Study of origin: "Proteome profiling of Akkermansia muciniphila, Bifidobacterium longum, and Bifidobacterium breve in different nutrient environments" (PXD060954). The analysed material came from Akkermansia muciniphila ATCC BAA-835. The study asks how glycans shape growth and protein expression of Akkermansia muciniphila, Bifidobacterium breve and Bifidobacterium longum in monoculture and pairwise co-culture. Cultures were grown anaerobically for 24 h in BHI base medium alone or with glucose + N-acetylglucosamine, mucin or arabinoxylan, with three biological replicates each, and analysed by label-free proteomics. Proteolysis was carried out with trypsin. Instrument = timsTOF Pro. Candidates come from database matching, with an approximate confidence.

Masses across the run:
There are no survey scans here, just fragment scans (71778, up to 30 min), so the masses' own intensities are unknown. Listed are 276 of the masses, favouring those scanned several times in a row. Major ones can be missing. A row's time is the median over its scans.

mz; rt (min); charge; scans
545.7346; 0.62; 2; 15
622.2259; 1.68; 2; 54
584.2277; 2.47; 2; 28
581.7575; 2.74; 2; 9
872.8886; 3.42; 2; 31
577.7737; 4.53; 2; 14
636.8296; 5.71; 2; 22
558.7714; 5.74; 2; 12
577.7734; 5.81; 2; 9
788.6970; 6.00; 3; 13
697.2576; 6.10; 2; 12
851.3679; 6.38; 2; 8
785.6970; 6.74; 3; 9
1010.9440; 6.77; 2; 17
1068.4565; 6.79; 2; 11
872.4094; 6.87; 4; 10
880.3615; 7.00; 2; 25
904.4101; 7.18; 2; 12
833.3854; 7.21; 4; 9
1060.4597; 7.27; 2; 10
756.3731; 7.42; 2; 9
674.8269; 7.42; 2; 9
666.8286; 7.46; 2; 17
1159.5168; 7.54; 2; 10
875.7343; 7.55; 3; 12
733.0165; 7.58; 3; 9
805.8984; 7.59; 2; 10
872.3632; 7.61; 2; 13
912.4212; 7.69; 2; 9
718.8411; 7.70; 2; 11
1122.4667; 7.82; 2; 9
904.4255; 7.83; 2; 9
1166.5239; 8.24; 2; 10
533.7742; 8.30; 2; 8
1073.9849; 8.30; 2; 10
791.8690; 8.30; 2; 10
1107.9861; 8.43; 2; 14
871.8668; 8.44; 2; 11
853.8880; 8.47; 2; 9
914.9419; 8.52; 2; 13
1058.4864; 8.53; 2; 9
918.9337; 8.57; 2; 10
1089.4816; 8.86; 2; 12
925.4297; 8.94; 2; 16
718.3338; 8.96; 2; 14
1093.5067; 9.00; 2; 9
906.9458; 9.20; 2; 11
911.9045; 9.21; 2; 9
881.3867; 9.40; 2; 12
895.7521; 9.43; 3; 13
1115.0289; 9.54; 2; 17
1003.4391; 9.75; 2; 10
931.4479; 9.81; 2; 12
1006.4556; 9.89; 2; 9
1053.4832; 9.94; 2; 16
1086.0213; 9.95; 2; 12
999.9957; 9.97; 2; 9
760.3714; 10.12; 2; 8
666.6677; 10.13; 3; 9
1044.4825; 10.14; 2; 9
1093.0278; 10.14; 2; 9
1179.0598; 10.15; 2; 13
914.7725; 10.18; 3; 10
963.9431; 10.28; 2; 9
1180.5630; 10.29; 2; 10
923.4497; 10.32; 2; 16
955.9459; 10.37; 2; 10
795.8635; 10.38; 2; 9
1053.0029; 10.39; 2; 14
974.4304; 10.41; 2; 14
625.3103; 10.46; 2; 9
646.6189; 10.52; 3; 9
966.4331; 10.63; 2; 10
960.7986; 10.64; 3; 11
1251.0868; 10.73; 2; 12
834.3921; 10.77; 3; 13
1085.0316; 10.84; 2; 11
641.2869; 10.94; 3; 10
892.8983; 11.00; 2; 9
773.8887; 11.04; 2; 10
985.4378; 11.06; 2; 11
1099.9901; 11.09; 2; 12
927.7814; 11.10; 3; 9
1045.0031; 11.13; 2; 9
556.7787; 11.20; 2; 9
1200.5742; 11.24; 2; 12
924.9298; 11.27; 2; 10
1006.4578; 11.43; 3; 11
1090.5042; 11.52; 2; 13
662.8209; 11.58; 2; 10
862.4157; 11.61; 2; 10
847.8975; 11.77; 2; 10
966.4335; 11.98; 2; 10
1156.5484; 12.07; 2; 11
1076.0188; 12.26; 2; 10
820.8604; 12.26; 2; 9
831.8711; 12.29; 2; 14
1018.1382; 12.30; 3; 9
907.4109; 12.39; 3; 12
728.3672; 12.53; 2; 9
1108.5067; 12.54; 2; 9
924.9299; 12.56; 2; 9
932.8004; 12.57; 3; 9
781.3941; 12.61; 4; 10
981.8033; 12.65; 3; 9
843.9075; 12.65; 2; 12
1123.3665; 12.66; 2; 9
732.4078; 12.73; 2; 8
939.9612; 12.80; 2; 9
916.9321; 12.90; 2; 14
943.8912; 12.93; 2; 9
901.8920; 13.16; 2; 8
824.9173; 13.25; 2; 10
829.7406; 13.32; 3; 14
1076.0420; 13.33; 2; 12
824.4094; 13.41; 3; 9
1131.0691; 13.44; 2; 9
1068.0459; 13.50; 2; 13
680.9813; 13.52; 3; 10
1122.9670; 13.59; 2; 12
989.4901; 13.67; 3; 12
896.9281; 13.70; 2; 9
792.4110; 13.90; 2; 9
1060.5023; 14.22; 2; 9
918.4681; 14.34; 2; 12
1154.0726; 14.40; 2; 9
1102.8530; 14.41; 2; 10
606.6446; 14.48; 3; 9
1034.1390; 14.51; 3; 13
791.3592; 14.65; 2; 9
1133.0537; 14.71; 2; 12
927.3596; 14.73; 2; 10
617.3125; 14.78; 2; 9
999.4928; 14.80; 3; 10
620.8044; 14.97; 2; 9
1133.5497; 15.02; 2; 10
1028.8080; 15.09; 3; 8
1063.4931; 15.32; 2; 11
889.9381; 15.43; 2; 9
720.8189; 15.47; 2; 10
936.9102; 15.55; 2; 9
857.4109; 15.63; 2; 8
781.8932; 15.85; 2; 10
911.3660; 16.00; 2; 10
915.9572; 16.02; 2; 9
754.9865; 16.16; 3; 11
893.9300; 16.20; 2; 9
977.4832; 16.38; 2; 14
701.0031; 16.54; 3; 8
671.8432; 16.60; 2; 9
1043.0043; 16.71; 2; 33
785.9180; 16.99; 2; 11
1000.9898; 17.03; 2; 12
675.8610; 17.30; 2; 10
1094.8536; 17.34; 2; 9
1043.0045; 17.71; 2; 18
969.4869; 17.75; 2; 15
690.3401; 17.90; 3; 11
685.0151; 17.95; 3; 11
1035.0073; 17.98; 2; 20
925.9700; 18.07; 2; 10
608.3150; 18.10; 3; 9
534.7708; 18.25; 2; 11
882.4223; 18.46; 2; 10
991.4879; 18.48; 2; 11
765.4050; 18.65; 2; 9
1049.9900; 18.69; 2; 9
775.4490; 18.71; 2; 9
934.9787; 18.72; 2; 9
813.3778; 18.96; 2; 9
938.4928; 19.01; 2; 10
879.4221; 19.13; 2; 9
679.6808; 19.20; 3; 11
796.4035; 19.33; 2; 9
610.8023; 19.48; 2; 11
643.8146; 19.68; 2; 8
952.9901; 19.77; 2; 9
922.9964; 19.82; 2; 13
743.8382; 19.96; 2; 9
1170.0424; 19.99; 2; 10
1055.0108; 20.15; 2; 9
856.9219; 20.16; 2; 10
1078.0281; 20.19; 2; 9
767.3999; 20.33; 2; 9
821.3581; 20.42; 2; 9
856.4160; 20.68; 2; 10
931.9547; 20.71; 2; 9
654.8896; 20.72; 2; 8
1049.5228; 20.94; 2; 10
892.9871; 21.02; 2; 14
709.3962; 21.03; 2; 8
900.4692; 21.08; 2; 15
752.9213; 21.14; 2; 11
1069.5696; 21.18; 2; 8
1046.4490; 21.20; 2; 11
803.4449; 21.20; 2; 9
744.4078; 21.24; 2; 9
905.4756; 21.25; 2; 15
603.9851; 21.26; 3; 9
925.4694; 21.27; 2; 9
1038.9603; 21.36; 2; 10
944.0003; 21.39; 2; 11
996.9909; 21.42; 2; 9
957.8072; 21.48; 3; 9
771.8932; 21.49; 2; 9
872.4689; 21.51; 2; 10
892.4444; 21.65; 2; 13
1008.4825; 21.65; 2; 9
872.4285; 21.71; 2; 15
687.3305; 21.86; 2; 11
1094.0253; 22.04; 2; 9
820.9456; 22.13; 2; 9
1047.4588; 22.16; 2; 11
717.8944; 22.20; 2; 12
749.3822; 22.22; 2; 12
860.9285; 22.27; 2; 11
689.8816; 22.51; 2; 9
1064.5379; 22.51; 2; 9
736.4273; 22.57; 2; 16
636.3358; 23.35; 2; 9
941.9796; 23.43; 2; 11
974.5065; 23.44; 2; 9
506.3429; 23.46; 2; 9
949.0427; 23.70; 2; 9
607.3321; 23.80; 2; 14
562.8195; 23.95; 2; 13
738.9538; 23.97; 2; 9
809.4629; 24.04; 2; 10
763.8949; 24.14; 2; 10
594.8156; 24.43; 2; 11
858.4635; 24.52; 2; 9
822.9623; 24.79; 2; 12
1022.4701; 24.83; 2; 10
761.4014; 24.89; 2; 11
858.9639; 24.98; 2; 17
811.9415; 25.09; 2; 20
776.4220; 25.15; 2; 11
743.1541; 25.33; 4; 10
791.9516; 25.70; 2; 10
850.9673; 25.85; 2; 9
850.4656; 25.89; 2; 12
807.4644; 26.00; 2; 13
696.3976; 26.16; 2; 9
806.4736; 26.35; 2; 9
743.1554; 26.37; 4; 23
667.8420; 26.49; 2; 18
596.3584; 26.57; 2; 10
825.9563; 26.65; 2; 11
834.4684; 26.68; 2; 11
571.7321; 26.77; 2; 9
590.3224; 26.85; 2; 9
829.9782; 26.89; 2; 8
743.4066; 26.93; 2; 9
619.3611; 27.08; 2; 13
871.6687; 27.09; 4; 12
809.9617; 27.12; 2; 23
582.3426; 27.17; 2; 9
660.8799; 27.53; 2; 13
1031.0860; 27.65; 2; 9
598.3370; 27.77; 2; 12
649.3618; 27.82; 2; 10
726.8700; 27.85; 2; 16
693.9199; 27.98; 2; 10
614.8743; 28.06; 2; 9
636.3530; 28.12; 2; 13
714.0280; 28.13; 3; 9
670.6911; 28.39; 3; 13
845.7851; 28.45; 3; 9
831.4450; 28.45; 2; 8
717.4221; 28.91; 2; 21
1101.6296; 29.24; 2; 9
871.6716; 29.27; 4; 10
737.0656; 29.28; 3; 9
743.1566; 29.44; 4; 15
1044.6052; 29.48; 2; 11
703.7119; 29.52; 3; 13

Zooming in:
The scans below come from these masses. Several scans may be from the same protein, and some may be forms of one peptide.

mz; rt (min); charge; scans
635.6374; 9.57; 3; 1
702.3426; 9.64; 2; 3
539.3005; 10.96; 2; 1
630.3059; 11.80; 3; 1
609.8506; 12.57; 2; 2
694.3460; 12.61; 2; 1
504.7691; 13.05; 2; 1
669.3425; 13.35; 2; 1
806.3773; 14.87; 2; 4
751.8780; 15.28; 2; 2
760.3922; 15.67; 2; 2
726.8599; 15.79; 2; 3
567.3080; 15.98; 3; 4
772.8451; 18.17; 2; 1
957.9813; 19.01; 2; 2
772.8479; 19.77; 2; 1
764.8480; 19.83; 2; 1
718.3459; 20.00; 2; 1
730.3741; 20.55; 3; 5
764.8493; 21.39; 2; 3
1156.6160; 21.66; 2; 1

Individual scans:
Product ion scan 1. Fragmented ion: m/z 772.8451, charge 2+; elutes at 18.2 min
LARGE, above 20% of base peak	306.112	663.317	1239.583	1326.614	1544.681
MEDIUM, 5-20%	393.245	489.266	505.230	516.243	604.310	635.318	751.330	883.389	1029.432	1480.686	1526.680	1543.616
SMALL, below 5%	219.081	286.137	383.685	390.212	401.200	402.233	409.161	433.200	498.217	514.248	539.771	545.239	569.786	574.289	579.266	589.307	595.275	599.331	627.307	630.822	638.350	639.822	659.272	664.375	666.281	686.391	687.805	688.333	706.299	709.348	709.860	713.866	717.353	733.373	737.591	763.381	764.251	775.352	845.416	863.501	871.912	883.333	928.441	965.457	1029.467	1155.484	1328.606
Top candidate: M(+15.99)ASPLFMM(+15.99)VDSGAR
Match confidence: fairly confident, 95%
Protein: DNA-directed RNA polymerase subunit beta' (rpoC, B2UQY1)
Peak labels:
| m/z | ion |
|---|---|
| 219.08 | b2 |
| 306.11 | b3 |
| 390.21 | y4 |
| 505.23 | y5 |
| 516.24 | b5 |
| 604.31 | y6 |
| 635.32 | a6 |
| 663.32 | b6 |
| 751.33 | y7 |
| 1029.43 | y9 |
| 1155.48 | b10 |
| 1239.58 | y11 |
| 1326.61 | y12 |
| 1544.68 | precursor |

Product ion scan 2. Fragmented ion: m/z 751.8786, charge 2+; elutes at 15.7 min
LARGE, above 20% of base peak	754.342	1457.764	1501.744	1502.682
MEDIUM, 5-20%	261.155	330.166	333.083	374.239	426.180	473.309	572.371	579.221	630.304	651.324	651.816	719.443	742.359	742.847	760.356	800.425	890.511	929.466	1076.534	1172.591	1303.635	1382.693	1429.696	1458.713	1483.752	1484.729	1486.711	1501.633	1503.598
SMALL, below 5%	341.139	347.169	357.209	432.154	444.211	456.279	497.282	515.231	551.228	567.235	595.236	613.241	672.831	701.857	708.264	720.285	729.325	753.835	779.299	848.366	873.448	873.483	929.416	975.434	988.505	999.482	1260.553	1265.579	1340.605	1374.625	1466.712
Top candidate: TVEN(-17.03)ADGNFVVLNK
Match confidence: doubtful, 25%
Protein: DNA-directed RNA polymerase subunit beta' (rpoC, B2UQY1), if the peptide is right
Peak labels:
| m/z | ion |
|---|---|
| 261.16 | y2 |
| 330.17 | b3 |
| 357.21 | y3-NH3 |
| 374.24 | y3 |
| 456.28 | y4-NH3 |
| 473.31 | y4 |
| 572.37 | y5 |
| 595.24 | b6-H2O |
| 613.24 | b6 |
| 651.82 | y12++ |
| 719.44 | y6 |
| 873.48 | y8-NH3 |
| 890.51 | y8 |
| 988.51 | y9-NH3 |

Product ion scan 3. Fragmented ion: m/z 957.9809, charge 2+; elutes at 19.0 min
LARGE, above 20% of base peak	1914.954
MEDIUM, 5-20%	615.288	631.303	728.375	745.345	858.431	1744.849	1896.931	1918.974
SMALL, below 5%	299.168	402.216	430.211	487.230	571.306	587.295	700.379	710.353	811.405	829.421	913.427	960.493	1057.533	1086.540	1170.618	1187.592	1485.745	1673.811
Top candidate: GLADTALKTADSGYM(+15.99)TRK
Match confidence: tentative, 45%
Protein: DNA-directed RNA polymerase subunit beta' (rpoC, B2UQY1), if the peptide is right
Peak labels:
| m/z | ion |
|---|---|
| 858.43 | y7 |
| 1057.53 | b11 |
| 1673.81 | y15 |
| 1744.85 | y16 |
| 1914.95 | precursor |

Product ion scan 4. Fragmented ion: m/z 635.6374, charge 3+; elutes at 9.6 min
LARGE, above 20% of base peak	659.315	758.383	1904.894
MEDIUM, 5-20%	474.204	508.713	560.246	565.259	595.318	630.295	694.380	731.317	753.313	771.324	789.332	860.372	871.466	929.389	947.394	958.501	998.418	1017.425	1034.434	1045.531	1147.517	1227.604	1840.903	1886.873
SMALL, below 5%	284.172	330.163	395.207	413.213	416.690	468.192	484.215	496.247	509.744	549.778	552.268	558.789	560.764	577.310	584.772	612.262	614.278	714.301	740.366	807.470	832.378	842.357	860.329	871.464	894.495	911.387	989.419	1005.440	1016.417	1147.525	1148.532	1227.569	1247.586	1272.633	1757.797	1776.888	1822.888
Top candidate: ETDRETGASSLVVM(+15.99)EHK
Match confidence: confident, 99%
Protein: DNA-directed RNA polymerase subunit beta' (rpoC, B2UQY1)
Peak labels:
| m/z | ion |
|---|---|
| 284.17 | y2 |
| 330.16 | y5++ |
| 395.21 | y3-H2O |
| 413.21 | y3 |
| 474.20 | b9++ |
| 484.22 | b4-H2O |
| 496.25 | y4-CH4SO |
| 508.71 | b10-H2O++ |
| 549.78 | y10-H2O++ |
| 558.79 | y10++ |
| 560.25 | y4 |
| 565.26 | b11-H2O++ |
| 595.32 | y5-CH4SO |
| 659.32 | y5 |
| 694.38 | y6-CH4SO |
| 714.30 | b6-H2O |
| 740.37 | y6-H2O |
| 758.38 | y6 |
| 771.32 | b7-H2O |
| 789.33 | b7 |
| 807.47 | y7-CH4SO |
| 832.38 | a8 |
| 842.36 | b8-H2O |
| 860.37 | b8 |
| 871.47 | y7 |
| 894.50 | y8-CH4SO |
| 929.39 | b9-H2O |
| 947.39 | b9 |
| 958.50 | y8 |
| 1016.42 | b10-H2O |
| 1034.43 | b10 |
| 1045.53 | y9 |
| 1147.53 | b11 |
| 1148.53 | b11 isotope |
| 1904.89 | precursor |

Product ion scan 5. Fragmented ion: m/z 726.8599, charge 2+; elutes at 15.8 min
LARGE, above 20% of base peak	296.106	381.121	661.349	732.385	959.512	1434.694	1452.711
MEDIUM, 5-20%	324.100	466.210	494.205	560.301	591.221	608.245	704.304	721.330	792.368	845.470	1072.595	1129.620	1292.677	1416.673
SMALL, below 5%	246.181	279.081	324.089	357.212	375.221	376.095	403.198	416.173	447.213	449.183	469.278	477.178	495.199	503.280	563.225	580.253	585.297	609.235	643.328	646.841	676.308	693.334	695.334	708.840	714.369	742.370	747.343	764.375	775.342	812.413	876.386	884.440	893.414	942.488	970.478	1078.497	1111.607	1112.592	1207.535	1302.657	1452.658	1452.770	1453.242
Top candidate: C(+57.02)YGLNLATGQEVK
Match confidence: confident, 99%
Protein: DNA-directed RNA polymerase subunit beta' (rpoC, B2UQY1)
Peak labels:
| m/z | ion |
|---|---|
| 246.18 | y2 |
| 296.11 | a2 |
| 324.10 | b2 |
| 357.21 | y3-H2O |
| 375.22 | y3 |
| 381.12 | b3 |
| 416.17 | int TGQE |
| 466.21 | a4 |
| 494.21 | b4 |
| 503.28 | y4 |
| 560.30 | y5 |
| 580.25 | a5 |
| 591.22 | b5-NH3 |
| 608.25 | b5 |
| 646.84 | y12++ |
| 661.35 | y6 |
| 693.33 | a6 |
| 704.30 | b6-NH3 |
| 714.37 | y7-H2O |
| 721.33 | b6 |
| 732.39 | y7 |
| 764.38 | a7 |
| 775.34 | b7-NH3 |
| 792.37 | b7 |
| 845.47 | y8 |
| 876.39 | b8-NH3 |
| 893.41 | b8 |
| 942.49 | y9-NH3 |
| 959.51 | y9 |
| 1072.60 | y10 |
| 1078.50 | b10 |
| 1111.61 | y11-H2O |
| 1112.59 | y11-NH3 |
| 1129.62 | y11 |
| 1207.54 | b11 |
| 1292.68 | y12 |
| 1452.71 | precursor |

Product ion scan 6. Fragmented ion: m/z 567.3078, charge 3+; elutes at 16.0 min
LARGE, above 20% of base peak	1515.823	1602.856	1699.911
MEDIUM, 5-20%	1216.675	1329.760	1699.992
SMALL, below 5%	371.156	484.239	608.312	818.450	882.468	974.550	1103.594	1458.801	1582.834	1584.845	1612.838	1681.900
Top candidate: PSGEIIERPITANFR
Match confidence: confident, 99%
Protein: DNA-directed RNA polymerase subunit beta' (rpoC, B2UQY1)
Peak labels:
| m/z | ion |
|---|---|
| 371.16 | b4 |
| 484.24 | b5 |
| 608.31 | y5 |
| 818.45 | y7 |
| 882.47 | b8 |
| 974.55 | y8 |
| 1103.59 | y9 |
| 1216.68 | y10 |
| 1329.76 | y11 |
| 1458.80 | y12 |
| 1515.82 | y13 |
| 1584.85 | y14-H2O |
| 1602.86 | y14 |
| 1699.91 | precursor |

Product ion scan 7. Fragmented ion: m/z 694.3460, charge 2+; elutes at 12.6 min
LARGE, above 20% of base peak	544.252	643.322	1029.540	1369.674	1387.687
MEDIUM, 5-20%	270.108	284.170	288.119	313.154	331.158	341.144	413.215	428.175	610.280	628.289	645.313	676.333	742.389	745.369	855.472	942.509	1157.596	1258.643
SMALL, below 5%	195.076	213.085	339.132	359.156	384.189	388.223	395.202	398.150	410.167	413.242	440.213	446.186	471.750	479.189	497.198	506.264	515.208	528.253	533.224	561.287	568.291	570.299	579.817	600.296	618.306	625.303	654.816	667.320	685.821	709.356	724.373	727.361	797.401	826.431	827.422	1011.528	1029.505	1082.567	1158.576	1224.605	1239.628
Top candidate: ETGASSLVVMEHK
Match confidence: confident, 99%
Protein: DNA-directed RNA polymerase subunit beta' (rpoC, B2UQY1)
Peak labels:
| m/z | ion |
|---|---|
| 213.09 | b2-H2O |
| 270.11 | b3-H2O |
| 284.17 | y2 |
| 288.12 | b3 |
| 331.16 | a4 |
| 341.14 | b4-H2O |
| 359.16 | b4 |
| 395.20 | y3-H2O |
| 398.15 | int MEH |
| 413.22 | y3 |
| 428.18 | b5-H2O |
| 446.19 | b5 |
| 471.75 | y8++ |
| 506.26 | y9-H2O++ |
| 515.21 | b6-H2O |
| 533.22 | b6 |
| 544.25 | y4 |
| 570.30 | y11-H2O++ |
| 625.30 | y5-H2O |
| 628.29 | b7-H2O |
| 643.32 | y5 |
| 724.37 | y6-H2O |
| 727.36 | b8-H2O |
| 742.39 | y6 |
| 745.37 | b8 |
| 826.43 | b9-H2O |
| 855.47 | y7 |
| 942.51 | y8 |
| 1011.53 | y9-H2O |
| 1029.54 | y9 |
| 1082.57 | y10-H2O |
| 1157.60 | y11 |
| 1258.64 | y12 |
| 1387.69 | precursor |

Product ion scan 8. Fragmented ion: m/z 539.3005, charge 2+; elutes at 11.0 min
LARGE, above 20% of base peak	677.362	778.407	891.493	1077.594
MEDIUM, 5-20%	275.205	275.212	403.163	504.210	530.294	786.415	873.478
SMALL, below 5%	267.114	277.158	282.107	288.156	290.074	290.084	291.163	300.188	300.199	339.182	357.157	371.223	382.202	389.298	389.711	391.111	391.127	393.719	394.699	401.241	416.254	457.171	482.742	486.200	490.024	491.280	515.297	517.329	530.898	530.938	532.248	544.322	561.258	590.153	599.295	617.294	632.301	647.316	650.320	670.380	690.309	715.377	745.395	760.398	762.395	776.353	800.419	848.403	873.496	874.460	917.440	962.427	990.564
Top candidate: SVLTC(+57.02)ELKK
Match confidence: confident, 99%
Protein: DNA-directed RNA polymerase subunit beta' (rpoC, B2UQY1)
Peak labels:
| m/z | ion |
|---|---|
| 275.21 | y2 |
| 300.19 | b3 |
| 339.18 | y5++ |
| 389.71 | y6++ |
| 391.13 | int TC(+57.02)E |
| 401.24 | b4 |
| 403.16 | int C(+57.02)EL |
| 504.21 | int LTC(+57.02)E |
| 517.33 | y4 |
| 530.29 | precursor-H2O++ |
| 561.26 | b5 |
| 677.36 | y5 |
| 690.31 | b6 |
| 760.40 | y6-H2O |
| 778.41 | y6 |
| 873.48 | y7-H2O |
| 874.46 | y7-NH3 |
| 891.49 | y7 |
| 990.56 | y8 |
| 1077.59 | precursor |

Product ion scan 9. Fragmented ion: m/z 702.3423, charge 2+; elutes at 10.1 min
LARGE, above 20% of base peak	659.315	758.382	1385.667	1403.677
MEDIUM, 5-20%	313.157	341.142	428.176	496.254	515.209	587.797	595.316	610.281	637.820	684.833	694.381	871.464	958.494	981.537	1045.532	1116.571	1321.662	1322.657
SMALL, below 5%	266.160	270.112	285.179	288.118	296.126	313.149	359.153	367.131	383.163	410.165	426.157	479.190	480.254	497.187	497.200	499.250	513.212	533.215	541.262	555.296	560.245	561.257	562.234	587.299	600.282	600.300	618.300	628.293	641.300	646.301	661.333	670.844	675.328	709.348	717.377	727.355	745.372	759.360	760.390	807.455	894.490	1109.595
Relative to scan 7, this peptide measures about 15.99 Da heavier. The peaks in common include scan 7's b3, b4, b6 and b8. Moved by the same mass: scan 7's y4 to 560.25, y5 to 659.32, y6 to 758.38, y7 to 871.46, y8 to 958.49.
Top candidate: ETGASSLVVM(+15.99)EHK
Match confidence: confident, 99%
Protein: DNA-directed RNA polymerase subunit beta' (rpoC, B2UQY1)
Peak labels:
| m/z | ion |
|---|---|
| 266.16 | y2-H2O |
| 270.11 | b3-H2O |
| 288.12 | b3 |
| 341.14 | b4-H2O |
| 359.15 | b4 |
| 428.18 | b5-H2O |
| 513.21 | int VM(+15.99)EH |
| 515.21 | b6-H2O |
| 533.22 | b6 |
| 555.30 | y11-CH4SO++ |
| 560.25 | y4 |
| 587.30 | y11++ |
| 595.32 | y5-CH4SO |
| 628.29 | b7-H2O |
| 637.82 | y12++ |
| 641.30 | y5-H2O |
| 646.30 | b7 |
| 659.32 | y5 |
| 694.38 | y6-CH4SO |
| 717.38 | a8 |
| 727.36 | b8-H2O |
| 745.37 | b8 |
| 758.38 | y6 |
| 871.46 | y7 |
| 958.49 | y8 |
| 981.54 | y9-CH4SO |
| 1045.53 | y9 |
| 1109.60 | y11-CH4SO |
| 1116.57 | y10 |
| 1403.68 | precursor |

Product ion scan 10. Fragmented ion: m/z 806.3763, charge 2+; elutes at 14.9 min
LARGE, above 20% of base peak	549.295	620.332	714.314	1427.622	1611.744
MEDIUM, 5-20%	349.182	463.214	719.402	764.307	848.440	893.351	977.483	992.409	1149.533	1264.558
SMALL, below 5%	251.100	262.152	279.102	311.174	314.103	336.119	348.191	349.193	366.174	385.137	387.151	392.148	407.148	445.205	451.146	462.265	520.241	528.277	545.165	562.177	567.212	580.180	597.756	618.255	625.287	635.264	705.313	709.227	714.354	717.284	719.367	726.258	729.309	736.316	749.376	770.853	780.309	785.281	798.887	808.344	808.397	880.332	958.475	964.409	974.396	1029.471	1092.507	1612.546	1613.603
Top candidate: AIYDGDEEVASLSSR
Match confidence: confident, 99%
Protein: DNA-directed RNA polymerase subunit beta' (rpoC, B2UQY1)
Peak labels:
| m/z | ion |
|---|---|
| 262.15 | y2 |
| 336.12 | int YDG |
| 348.19 | b3 |
| 349.18 | y3 |
| 445.21 | b4-H2O |
| 451.15 | int YDGD |
| 462.27 | y4 |
| 463.21 | b4 |
| 520.24 | b5 |
| 549.30 | y5 |
| 620.33 | y6 |
| 635.26 | b6 |
| 705.31 | y13-H2O++ |
| 714.31 | y13++ |
| 719.40 | y7 |
| 764.31 | b7 |
| 770.85 | y14++ |
| 848.44 | y8 |
| 893.35 | b8 |
| 974.40 | b9-H2O |
| 977.48 | y9 |
| 992.41 | b9 |
| 1092.51 | y10 |
| 1149.53 | y11 |
| 1264.56 | y12 |
| 1427.62 | y13 |
| 1611.74 | precursor |

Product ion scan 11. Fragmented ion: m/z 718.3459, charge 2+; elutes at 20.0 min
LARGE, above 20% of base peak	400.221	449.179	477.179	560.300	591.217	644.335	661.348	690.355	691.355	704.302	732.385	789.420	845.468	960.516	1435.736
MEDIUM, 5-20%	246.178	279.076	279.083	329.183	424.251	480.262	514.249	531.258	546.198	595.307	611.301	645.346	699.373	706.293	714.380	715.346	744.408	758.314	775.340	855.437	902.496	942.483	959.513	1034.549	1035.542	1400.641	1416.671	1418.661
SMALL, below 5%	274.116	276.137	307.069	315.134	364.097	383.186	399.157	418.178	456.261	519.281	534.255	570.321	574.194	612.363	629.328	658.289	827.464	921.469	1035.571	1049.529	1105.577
Compared with scan 5, the neutral mass is about 17.03 Da lighter. Recurring here: that scan's y2, y5, y6, y7, y8 and y9. Shifted by that mass: that scan's b2 to 307.07, b3 to 364.10, b4 to 477.18, b5 to 591.22, b6 to 704.30.
Top candidate: C(+39.99)YGLNLATGQEVK
Match confidence: leaning, 70%
Protein: DNA-directed RNA polymerase subunit beta' (rpoC, B2UQY1), if the peptide is right
Peak labels:
| m/z | ion |
|---|---|
| 246.18 | y2 |
| 279.08 | a2 |
| 307.07 | b2 |
| 364.10 | b3 |
| 449.18 | a4 |
| 477.18 | b4 |
| 480.26 | y9++ |
| 560.30 | y5 |
| 574.19 | b5-NH3 |
| 591.22 | b5 |
| 661.35 | y6 |
| 704.30 | b6 |
| 714.38 | y7-H2O |
| 715.35 | y7-NH3 |
| 732.39 | y7 |
| 758.31 | b7-NH3 |
| 775.34 | b7 |
| 827.46 | y8-H2O |
| 845.47 | y8 |
| 942.48 | y9-NH3 |
| 959.51 | y9 |
| 960.52 | y9 isotope |

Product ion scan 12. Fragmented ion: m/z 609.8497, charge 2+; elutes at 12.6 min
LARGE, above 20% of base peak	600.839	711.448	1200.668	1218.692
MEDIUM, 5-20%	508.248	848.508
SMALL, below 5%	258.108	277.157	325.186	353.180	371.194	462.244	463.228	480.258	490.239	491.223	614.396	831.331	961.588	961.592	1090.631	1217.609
Top candidate: QELHPQVVIR
Match confidence: confident, 99%
Protein: DNA-directed RNA polymerase subunit beta' (rpoC, B2UQY1)
Peak labels:
| m/z | ion |
|---|---|
| 258.11 | b2 |
| 325.19 | int PQV |
| 353.18 | b3-H2O |
| 371.19 | b3 |
| 462.24 | int HPQV |
| 480.26 | a4 |
| 490.24 | b4-H2O |
| 491.22 | b4-NH3 |
| 508.25 | b4 |
| 600.84 | precursor-H2O++ |
| 614.40 | y5 |
| 711.45 | y6 |
| 848.51 | y7 |
| 961.59 | y8 |
| 1090.63 | y9 |
| 1218.69 | precursor |

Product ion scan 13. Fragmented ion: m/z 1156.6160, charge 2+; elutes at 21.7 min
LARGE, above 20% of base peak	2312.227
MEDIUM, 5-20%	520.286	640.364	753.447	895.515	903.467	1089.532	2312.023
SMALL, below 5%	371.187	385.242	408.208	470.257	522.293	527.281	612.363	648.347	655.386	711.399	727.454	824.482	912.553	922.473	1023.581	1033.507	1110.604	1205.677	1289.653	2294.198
Top candidate: IGEAVGIIAAQSIGEPGTQLTMR
Match confidence: confident, 99%
Protein: DNA-directed RNA polymerase subunit beta' (rpoC, B2UQY1)
Peak labels:
| m/z | ion |
|---|---|
| 371.19 | b4 |
| 470.26 | b5 |
| 520.29 | y4 |
| 527.28 | b6 |
| 640.36 | b7 |
| 648.35 | y5 |
| 753.45 | b8 |
| 824.48 | b9 |
| 895.52 | b10 |
| 903.47 | y8 |
| 1023.58 | b11 |
| 1089.53 | y10 |
| 1110.60 | b12 |
| 1205.68 | b13-H2O |
| 1289.65 | y12 |
| 2312.23 | precursor |

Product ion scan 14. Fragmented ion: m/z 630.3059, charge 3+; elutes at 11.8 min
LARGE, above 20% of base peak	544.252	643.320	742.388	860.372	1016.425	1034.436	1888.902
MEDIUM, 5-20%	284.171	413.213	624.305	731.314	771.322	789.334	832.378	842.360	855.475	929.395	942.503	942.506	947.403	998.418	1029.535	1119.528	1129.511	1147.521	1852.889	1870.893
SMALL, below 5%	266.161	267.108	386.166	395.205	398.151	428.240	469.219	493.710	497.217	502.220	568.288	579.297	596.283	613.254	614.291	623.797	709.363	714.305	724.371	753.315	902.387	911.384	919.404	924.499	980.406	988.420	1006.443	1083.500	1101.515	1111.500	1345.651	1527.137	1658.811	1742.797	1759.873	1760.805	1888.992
Relative to scan 4, the neutral mass is about 15.99 Da lighter. Shared peaks include that scan's b7, b8, b9, b10, b11, y2 and y3. Shifted by that mass: that scan's y4 to 544.25, y5 to 643.32, y6 to 742.39, y7 to 855.48, y8 to 942.51.
Top candidate: ETDRETGASSLVVMEHK
Match confidence: confident, 99%
Protein: DNA-directed RNA polymerase subunit beta' (rpoC, B2UQY1)
Peak labels:
| m/z | ion |
|---|---|
| 266.16 | y2-H2O |
| 267.11 | int EH |
| 284.17 | y2 |
| 386.17 | b7-H2O++ |
| 395.21 | y3-H2O |
| 398.15 | int MEH |
| 413.21 | y3 |
| 428.24 | y7++ |
| 497.22 | int VMEH |
| 502.22 | b4 |
| 544.25 | y4 |
| 579.30 | y11++ |
| 613.25 | b5-H2O |
| 623.80 | b12++ |
| 624.31 | precursor-H2O+++ |
| 643.32 | y5 |
| 714.31 | b6-H2O |
| 724.37 | y6-H2O |
| 742.39 | y6 |
| 771.32 | b7-H2O |
| 789.33 | b7 |
| 832.38 | a8 |
| 842.36 | b8-H2O |
| 855.48 | y7 |
| 860.37 | b8 |
| 919.40 | a9 |
| 924.50 | y8-H2O |
| 929.40 | b9-H2O |
| 942.51 | y8 |
| 947.40 | b9 |
| 1006.44 | a10 |
| 1016.43 | b10-H2O |
| 1029.54 | y9 |
| 1034.44 | b10 |
| 1119.53 | a11 |
| 1129.51 | b11-H2O |
| 1147.52 | b11 |
| 1345.65 | b13 |
| 1658.81 | y15 |
| 1742.80 | b16 |
| 1759.87 | y16 |
| 1888.90 | precursor |

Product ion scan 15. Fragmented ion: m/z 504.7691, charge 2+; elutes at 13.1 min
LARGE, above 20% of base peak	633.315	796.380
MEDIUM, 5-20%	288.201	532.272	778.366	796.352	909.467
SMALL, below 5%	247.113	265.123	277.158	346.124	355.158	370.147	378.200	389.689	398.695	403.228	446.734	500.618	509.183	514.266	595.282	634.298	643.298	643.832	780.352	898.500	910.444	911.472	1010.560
Top candidate: VIYTEDLR
Match confidence: confident, 99%
Protein: DNA-directed RNA polymerase subunit beta' (rpoC, B2UQY1)
Peak labels:
| m/z | ion |
|---|---|
| 288.20 | y2 |
| 346.12 | int TED |
| 378.20 | int IYT |
| 389.69 | y6-H2O++ |
| 398.70 | y6++ |
| 403.23 | y3 |
| 509.18 | int YTED |
| 514.27 | y4-H2O |
| 532.27 | y4 |
| 633.32 | y5 |
| 778.37 | y6-H2O |
| 796.38 | y6 |
| 909.47 | y7 |

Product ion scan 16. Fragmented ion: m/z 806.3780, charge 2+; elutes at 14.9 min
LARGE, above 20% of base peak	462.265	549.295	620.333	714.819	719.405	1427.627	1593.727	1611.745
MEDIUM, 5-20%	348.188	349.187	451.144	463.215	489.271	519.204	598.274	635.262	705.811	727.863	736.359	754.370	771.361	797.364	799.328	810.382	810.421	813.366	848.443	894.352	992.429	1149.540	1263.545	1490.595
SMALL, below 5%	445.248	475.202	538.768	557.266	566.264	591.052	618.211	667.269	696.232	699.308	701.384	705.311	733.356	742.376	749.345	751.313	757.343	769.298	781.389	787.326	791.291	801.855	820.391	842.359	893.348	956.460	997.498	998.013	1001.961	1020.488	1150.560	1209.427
Same precursor as scan 10 and at about the same time. Shared peaks include that scan's y3, y4, y5, y6, y7, y8, y11 and y13.
Top candidate: AIYDGDEEVASLSSR
Match confidence: confident, 99%
Protein: DNA-directed RNA polymerase subunit beta' (rpoC, B2UQY1)
Peak labels:
| m/z | ion |
|---|---|
| 348.19 | b3 |
| 349.19 | y3 |
| 445.25 | y4-NH3 |
| 451.14 | int YDGD |
| 462.27 | y4 |
| 463.22 | b4 |
| 549.30 | y5 |
| 566.26 | y11-H2O++ |
| 620.33 | y6 |
| 635.26 | b6 |
| 701.38 | y7-H2O |
| 705.31 | y13-H2O++ |
| 705.81 | y13-NH3++ |
| 719.41 | y7 |
| 797.36 | precursor-H2O++ |
| 848.44 | y8 |
| 893.35 | b8 |
| 992.43 | b9 |
| 1149.54 | y11 |
| 1427.63 | y13 |
| 1611.75 | precursor |

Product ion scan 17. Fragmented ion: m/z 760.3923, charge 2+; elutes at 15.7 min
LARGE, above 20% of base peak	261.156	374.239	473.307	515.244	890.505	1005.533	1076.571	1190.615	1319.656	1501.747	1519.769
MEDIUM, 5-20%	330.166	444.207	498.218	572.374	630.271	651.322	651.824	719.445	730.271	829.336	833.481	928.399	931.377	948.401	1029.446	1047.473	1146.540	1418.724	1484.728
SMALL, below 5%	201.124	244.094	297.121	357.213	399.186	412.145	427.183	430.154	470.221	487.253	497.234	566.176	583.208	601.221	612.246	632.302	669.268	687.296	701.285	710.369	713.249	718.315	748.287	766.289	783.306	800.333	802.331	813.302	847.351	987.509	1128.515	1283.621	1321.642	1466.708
Top candidate: TVENADGNFVVLNK
Match confidence: confident, 99%
Protein: DNA-directed RNA polymerase subunit beta' (rpoC, B2UQY1)
Peak labels:
| m/z | ion |
|---|---|
| 201.12 | b2 |
| 244.09 | int EN |
| 261.16 | y2 |
| 330.17 | b3 |
| 357.21 | y3-NH3 |
| 374.24 | y3 |
| 427.18 | b4-NH3 |
| 430.15 | int ENAD |
| 444.21 | b4 |
| 473.31 | y4 |
| 487.25 | a5 |
| 497.23 | b5-H2O |
| 498.22 | b5-NH3 |
| 515.24 | b5 |
| 572.37 | y5 |
| 630.27 | b6 |
| 651.32 | y12-H2O++ |
| 651.82 | y12-NH3++ |
| 687.30 | b7 |
| 719.45 | y6 |
| 833.48 | y7 |
| 890.51 | y8 |
| 931.38 | b9-NH3 |
| 948.40 | b9 |
| 1005.53 | y9 |
| 1047.47 | b10 |
| 1076.57 | y10 |
| 1146.54 | b11 |
| 1190.62 | y11 |
| 1319.66 | y12 |
| 1418.72 | y13 |
| 1519.77 | precursor |

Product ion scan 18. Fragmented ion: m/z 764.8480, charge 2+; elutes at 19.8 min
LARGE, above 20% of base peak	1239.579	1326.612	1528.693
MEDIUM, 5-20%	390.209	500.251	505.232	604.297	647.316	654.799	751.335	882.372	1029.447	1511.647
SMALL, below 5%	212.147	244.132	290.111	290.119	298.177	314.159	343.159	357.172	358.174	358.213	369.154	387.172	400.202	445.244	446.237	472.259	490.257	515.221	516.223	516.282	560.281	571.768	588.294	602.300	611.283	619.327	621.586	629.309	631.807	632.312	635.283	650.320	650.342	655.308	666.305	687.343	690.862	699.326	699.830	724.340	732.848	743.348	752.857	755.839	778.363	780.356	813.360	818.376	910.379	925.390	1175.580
Against scan 1, this peptide measures about 15.99 Da lighter. Recurring here: that scan's y4, y5, y6, y7, y9, y11 and y12. Moved by the same mass: that scan's b3 to 290.12, b5 to 500.25, b6 to 647.32.
Top candidate: MASPLFMM(+15.99)VDSGAR
Match confidence: confident, 99%
Protein: DNA-directed RNA polymerase subunit beta' (rpoC, B2UQY1)
Peak labels:
| m/z | ion |
|---|---|
| 290.12 | b3 |
| 298.18 | int SPL |
| 358.21 | int PLF |
| 369.15 | b4-H2O |
| 387.17 | b4 |
| 390.21 | y4 |
| 445.24 | int SPLF |
| 472.26 | a5 |
| 500.25 | b5 |
| 505.23 | y5 |
| 515.22 | y9++ |
| 571.77 | y10++ |
| 604.30 | y6 |
| 611.28 | y11-H2O++ |
| 619.33 | a6 |
| 629.31 | b6-H2O |
| 647.32 | b6 |
| 654.80 | y12-H2O++ |
| 655.31 | y12-NH3++ |
| 687.34 | y7-CH4SO |
| 699.33 | y13++ |
| 699.83 | y13++ isotope |
| 732.85 | precursor-CH4SO++ |
| 751.34 | y7 |
| 755.84 | precursor-H2O++ |
| 778.36 | b7 |
| 818.38 | y8-CH4SO |
| 882.37 | y8 |
| 925.39 | b8 |
| 1029.45 | y9 |
| 1175.58 | y11-CH4SO |
| 1239.58 | y11 |
| 1326.61 | y12 |
| 1528.69 | precursor |

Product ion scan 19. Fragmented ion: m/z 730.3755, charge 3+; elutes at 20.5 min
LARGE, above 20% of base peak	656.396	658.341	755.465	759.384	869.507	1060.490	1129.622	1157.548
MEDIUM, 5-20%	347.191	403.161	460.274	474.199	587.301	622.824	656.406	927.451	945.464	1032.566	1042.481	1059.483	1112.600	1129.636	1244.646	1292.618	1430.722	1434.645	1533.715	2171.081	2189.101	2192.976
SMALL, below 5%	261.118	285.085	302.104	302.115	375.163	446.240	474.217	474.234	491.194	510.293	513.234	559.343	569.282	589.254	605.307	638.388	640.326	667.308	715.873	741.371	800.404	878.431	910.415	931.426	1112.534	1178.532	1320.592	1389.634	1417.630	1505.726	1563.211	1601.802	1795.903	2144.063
Top candidate: KDETLATWDPYNVPVIAEK
Match confidence: confident, 99%
Protein: DNA-directed RNA polymerase subunit beta' (rpoC, B2UQY1)
Peak labels:
| m/z | ion |
|---|---|
| 302.12 | int WD |
| 347.19 | y3 |
| 375.16 | int PYN |
| 403.16 | int TWD |
| 460.27 | y4 |
| 474.20 | int ATWD |
| 474.22 | b4 |
| 474.23 | int PYNV |
| 510.29 | int PVIAE |
| 559.34 | y5 |
| 587.30 | b5 |
| 622.82 | y11++ |
| 638.39 | y6-H2O |
| 640.33 | b6-H2O |
| 656.40 | y6 |
| 658.34 | b6 |
| 715.87 | y12++ |
| 741.37 | b7-H2O |
| 755.47 | y7 |
| 759.38 | b7 |
| 869.51 | y8 |
| 927.45 | b8-H2O |
| 945.46 | b8 |
| 1032.57 | y9 |
| 1042.48 | b9-H2O |
| 1060.49 | b9 |
| 1112.60 | y10-NH3 |
| 1129.62 | y10 |
| 1157.55 | b10 |
| 1244.65 | y11 |
| 1417.63 | b12-NH3 |
| 1430.72 | y12 |
| 1434.65 | b12 |
| 1505.73 | a13 |
| 1533.72 | b13 |
| 2189.10 | precursor |

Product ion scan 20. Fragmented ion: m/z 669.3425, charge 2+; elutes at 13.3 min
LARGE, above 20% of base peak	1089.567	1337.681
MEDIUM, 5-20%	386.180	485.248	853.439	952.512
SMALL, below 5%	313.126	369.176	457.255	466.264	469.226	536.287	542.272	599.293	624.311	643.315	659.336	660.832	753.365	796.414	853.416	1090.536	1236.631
Top candidate: TFHVGGTATTAFK
Match confidence: confident, 99%
Protein: DNA-directed RNA polymerase subunit beta' (rpoC, B2UQY1)
Peak labels:
| m/z | ion |
|---|---|
| 386.18 | b3 |
| 457.26 | a4 |
| 466.26 | y4 |
| 485.25 | b4 |
| 536.29 | y11-H2O++ |
| 542.27 | b5 |
| 599.29 | b6 |
| 660.83 | precursor-NH3++ |
| 753.37 | b8-H2O |
| 796.41 | y8 |
| 853.44 | y9 |
| 952.51 | y10 |
| 1089.57 | y11 |
| 1236.63 | y12 |
| 1337.68 | precursor |

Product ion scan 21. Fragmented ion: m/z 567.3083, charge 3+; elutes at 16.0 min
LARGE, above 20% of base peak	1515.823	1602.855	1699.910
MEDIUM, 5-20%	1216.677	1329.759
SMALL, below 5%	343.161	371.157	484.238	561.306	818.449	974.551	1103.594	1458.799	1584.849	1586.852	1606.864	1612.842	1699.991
Same precursor as scan 6 and at about the same time. Recurring here: scan 6's y7, y8, y9, y10, y11, y12, y13 and y14.
Top candidate: PSGEIIERPITANFR
Match confidence: confident, 99%
Protein: DNA-directed RNA polymerase subunit beta' (rpoC, B2UQY1)
Peak labels:
| m/z | ion |
|---|---|
| 343.16 | a4 |
| 371.16 | b4 |
| 484.24 | b5 |
| 561.31 | precursor-H2O+++ |
| 818.45 | y7 |
| 974.55 | y8 |
| 1103.59 | y9 |
| 1216.68 | y10 |
| 1329.76 | y11 |
| 1458.80 | y12 |
| 1515.82 | y13 |
| 1584.85 | y14-H2O |
| 1602.86 | y14 |
| 1699.91 | precursor |

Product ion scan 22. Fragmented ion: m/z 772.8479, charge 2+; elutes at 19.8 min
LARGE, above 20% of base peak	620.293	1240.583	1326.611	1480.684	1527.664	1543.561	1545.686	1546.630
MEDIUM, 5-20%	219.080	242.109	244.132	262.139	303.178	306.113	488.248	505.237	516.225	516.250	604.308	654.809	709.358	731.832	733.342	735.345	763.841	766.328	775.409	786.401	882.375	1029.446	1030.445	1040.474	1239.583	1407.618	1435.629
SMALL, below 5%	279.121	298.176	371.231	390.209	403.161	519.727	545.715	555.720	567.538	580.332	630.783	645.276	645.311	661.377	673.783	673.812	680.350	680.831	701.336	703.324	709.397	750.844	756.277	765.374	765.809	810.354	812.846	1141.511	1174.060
Same precursor as scan 1, but 2 min later. A modification may sit on another residue here, which would move the fragments between the two sites. The peaks in common include that scan's b3, b5, y4, y5, y6, y9, y11 and y12.
Top candidate: M(+15.99)ASPLFM(+15.99)MVDSGAR
Match confidence: confident, 99%
Protein: DNA-directed RNA polymerase subunit beta' (rpoC, B2UQY1)
Peak labels:
| m/z | ion |
|---|---|
| 219.08 | b2 |
| 298.18 | int SPL |
| 303.18 | y3 |
| 306.11 | b3 |
| 390.21 | y4 |
| 403.16 | b4 |
| 505.24 | y5 |
| 516.25 | b5 |
| 604.31 | y6 |
| 620.29 | y11++ |
| 645.31 | b6-H2O |
| 654.81 | y12-H2O++ |
| 735.35 | y7 |
| 763.84 | precursor-H2O++ |
| 810.35 | b7 |
| 882.38 | y8 |
| 1029.45 | y9 |
| 1040.47 | b9 |
| 1239.58 | y11 |
| 1326.61 | y12 |

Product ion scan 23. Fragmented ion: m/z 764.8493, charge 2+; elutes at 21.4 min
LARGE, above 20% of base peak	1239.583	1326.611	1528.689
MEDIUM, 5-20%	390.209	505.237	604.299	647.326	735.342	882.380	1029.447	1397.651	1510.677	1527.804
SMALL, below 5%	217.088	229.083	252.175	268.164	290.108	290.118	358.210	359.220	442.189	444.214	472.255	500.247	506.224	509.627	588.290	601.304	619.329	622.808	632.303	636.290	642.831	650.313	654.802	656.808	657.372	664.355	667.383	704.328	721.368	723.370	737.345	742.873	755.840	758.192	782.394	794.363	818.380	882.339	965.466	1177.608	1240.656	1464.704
The same precursor as scan 18, but 2 min later. A modification may sit on another residue here, which would move the fragments between the two sites. The peaks in common include scan 18's b6, y4, y5, y6, y8, y9, y11 and y12.
Top candidate: MASPLFM(+15.99)MVDSGAR
Match confidence: confident, 99%
Protein: DNA-directed RNA polymerase subunit beta' (rpoC, B2UQY1)
Peak labels:
| m/z | ion |
|---|---|
| 290.12 | b3 |
| 358.21 | int PLF |
| 390.21 | y4 |
| 472.26 | a5 |
| 500.25 | b5 |
| 505.24 | y5 |
| 506.22 | y9-H2O++ |
| 604.30 | y6 |
| 619.33 | a6 |
| 636.29 | int PLFM(+15.99)M |
| 647.33 | b6 |
| 654.80 | y12-H2O++ |
| 735.34 | y7 |
| 755.84 | precursor-H2O++ |
| 794.36 | b7 |
| 818.38 | y8-CH4SO |
| 882.38 | y8 |
| 1029.45 | y9 |
| 1239.58 | y11 |
| 1326.61 | y12 |
| 1397.65 | y13 |
| 1528.69 | precursor |

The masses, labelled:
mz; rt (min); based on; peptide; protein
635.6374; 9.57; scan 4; ETDRETGASSLVVM(+15.99)EHK; rpoC
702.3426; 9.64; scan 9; ETGASSLVVM(+15.99)EHK; rpoC
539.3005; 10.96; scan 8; SVLTC(+57.02)ELKK; rpoC
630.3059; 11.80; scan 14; ETDRETGASSLVVMEHK; rpoC
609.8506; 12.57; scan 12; QELHPQVVIR; rpoC
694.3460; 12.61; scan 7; ETGASSLVVMEHK; rpoC
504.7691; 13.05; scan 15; VIYTEDLR; rpoC
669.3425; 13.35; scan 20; TFHVGGTATTAFK; rpoC
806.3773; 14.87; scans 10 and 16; AIYDGDEEVASLSSR; rpoC
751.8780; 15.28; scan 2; TVEN(-17.03)ADGNFVVLNK (only a guess); rpoC, if the peptide is right
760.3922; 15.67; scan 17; TVENADGNFVVLNK; rpoC
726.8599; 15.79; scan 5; C(+57.02)YGLNLATGQEVK; rpoC
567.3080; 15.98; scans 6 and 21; PSGEIIERPITANFR; rpoC
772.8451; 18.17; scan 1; M(+15.99)ASPLFMM(+15.99)VDSGAR; rpoC
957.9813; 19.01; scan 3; GLADTALKTADSGYM(+15.99)TRK (only a guess); rpoC, if the peptide is right
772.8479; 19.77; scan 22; M(+15.99)ASPLFM(+15.99)MVDSGAR; rpoC
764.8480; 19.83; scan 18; MASPLFMM(+15.99)VDSGAR; rpoC
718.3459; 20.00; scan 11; C(+39.99)YGLNLATGQEVK (uncertain); rpoC, if the peptide is right
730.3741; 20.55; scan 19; KDETLATWDPYNVPVIAEK; rpoC
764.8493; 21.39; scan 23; MASPLFM(+15.99)MVDSGAR; rpoC
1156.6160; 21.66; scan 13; IGEAVGIIAAQSIGEPGTQLTMR; rpoC

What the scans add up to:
- Scans 1, 4, 5, 6, 7, 8, 9, 10, 12, 13, 14, 15, 16, 17, 18, 19, 20, 21, 22 and 23: 13 peptides of DNA-directed RNA polymerase subunit beta' (rpoC, B2UQY1). These scans cover residues 720-733, 752-766, 826-840, 886-894, 900-948, 960-981, 1016-1034 and 1052-1078 of its 1398 residues. Scans 2, 3 and 11 may belong here too.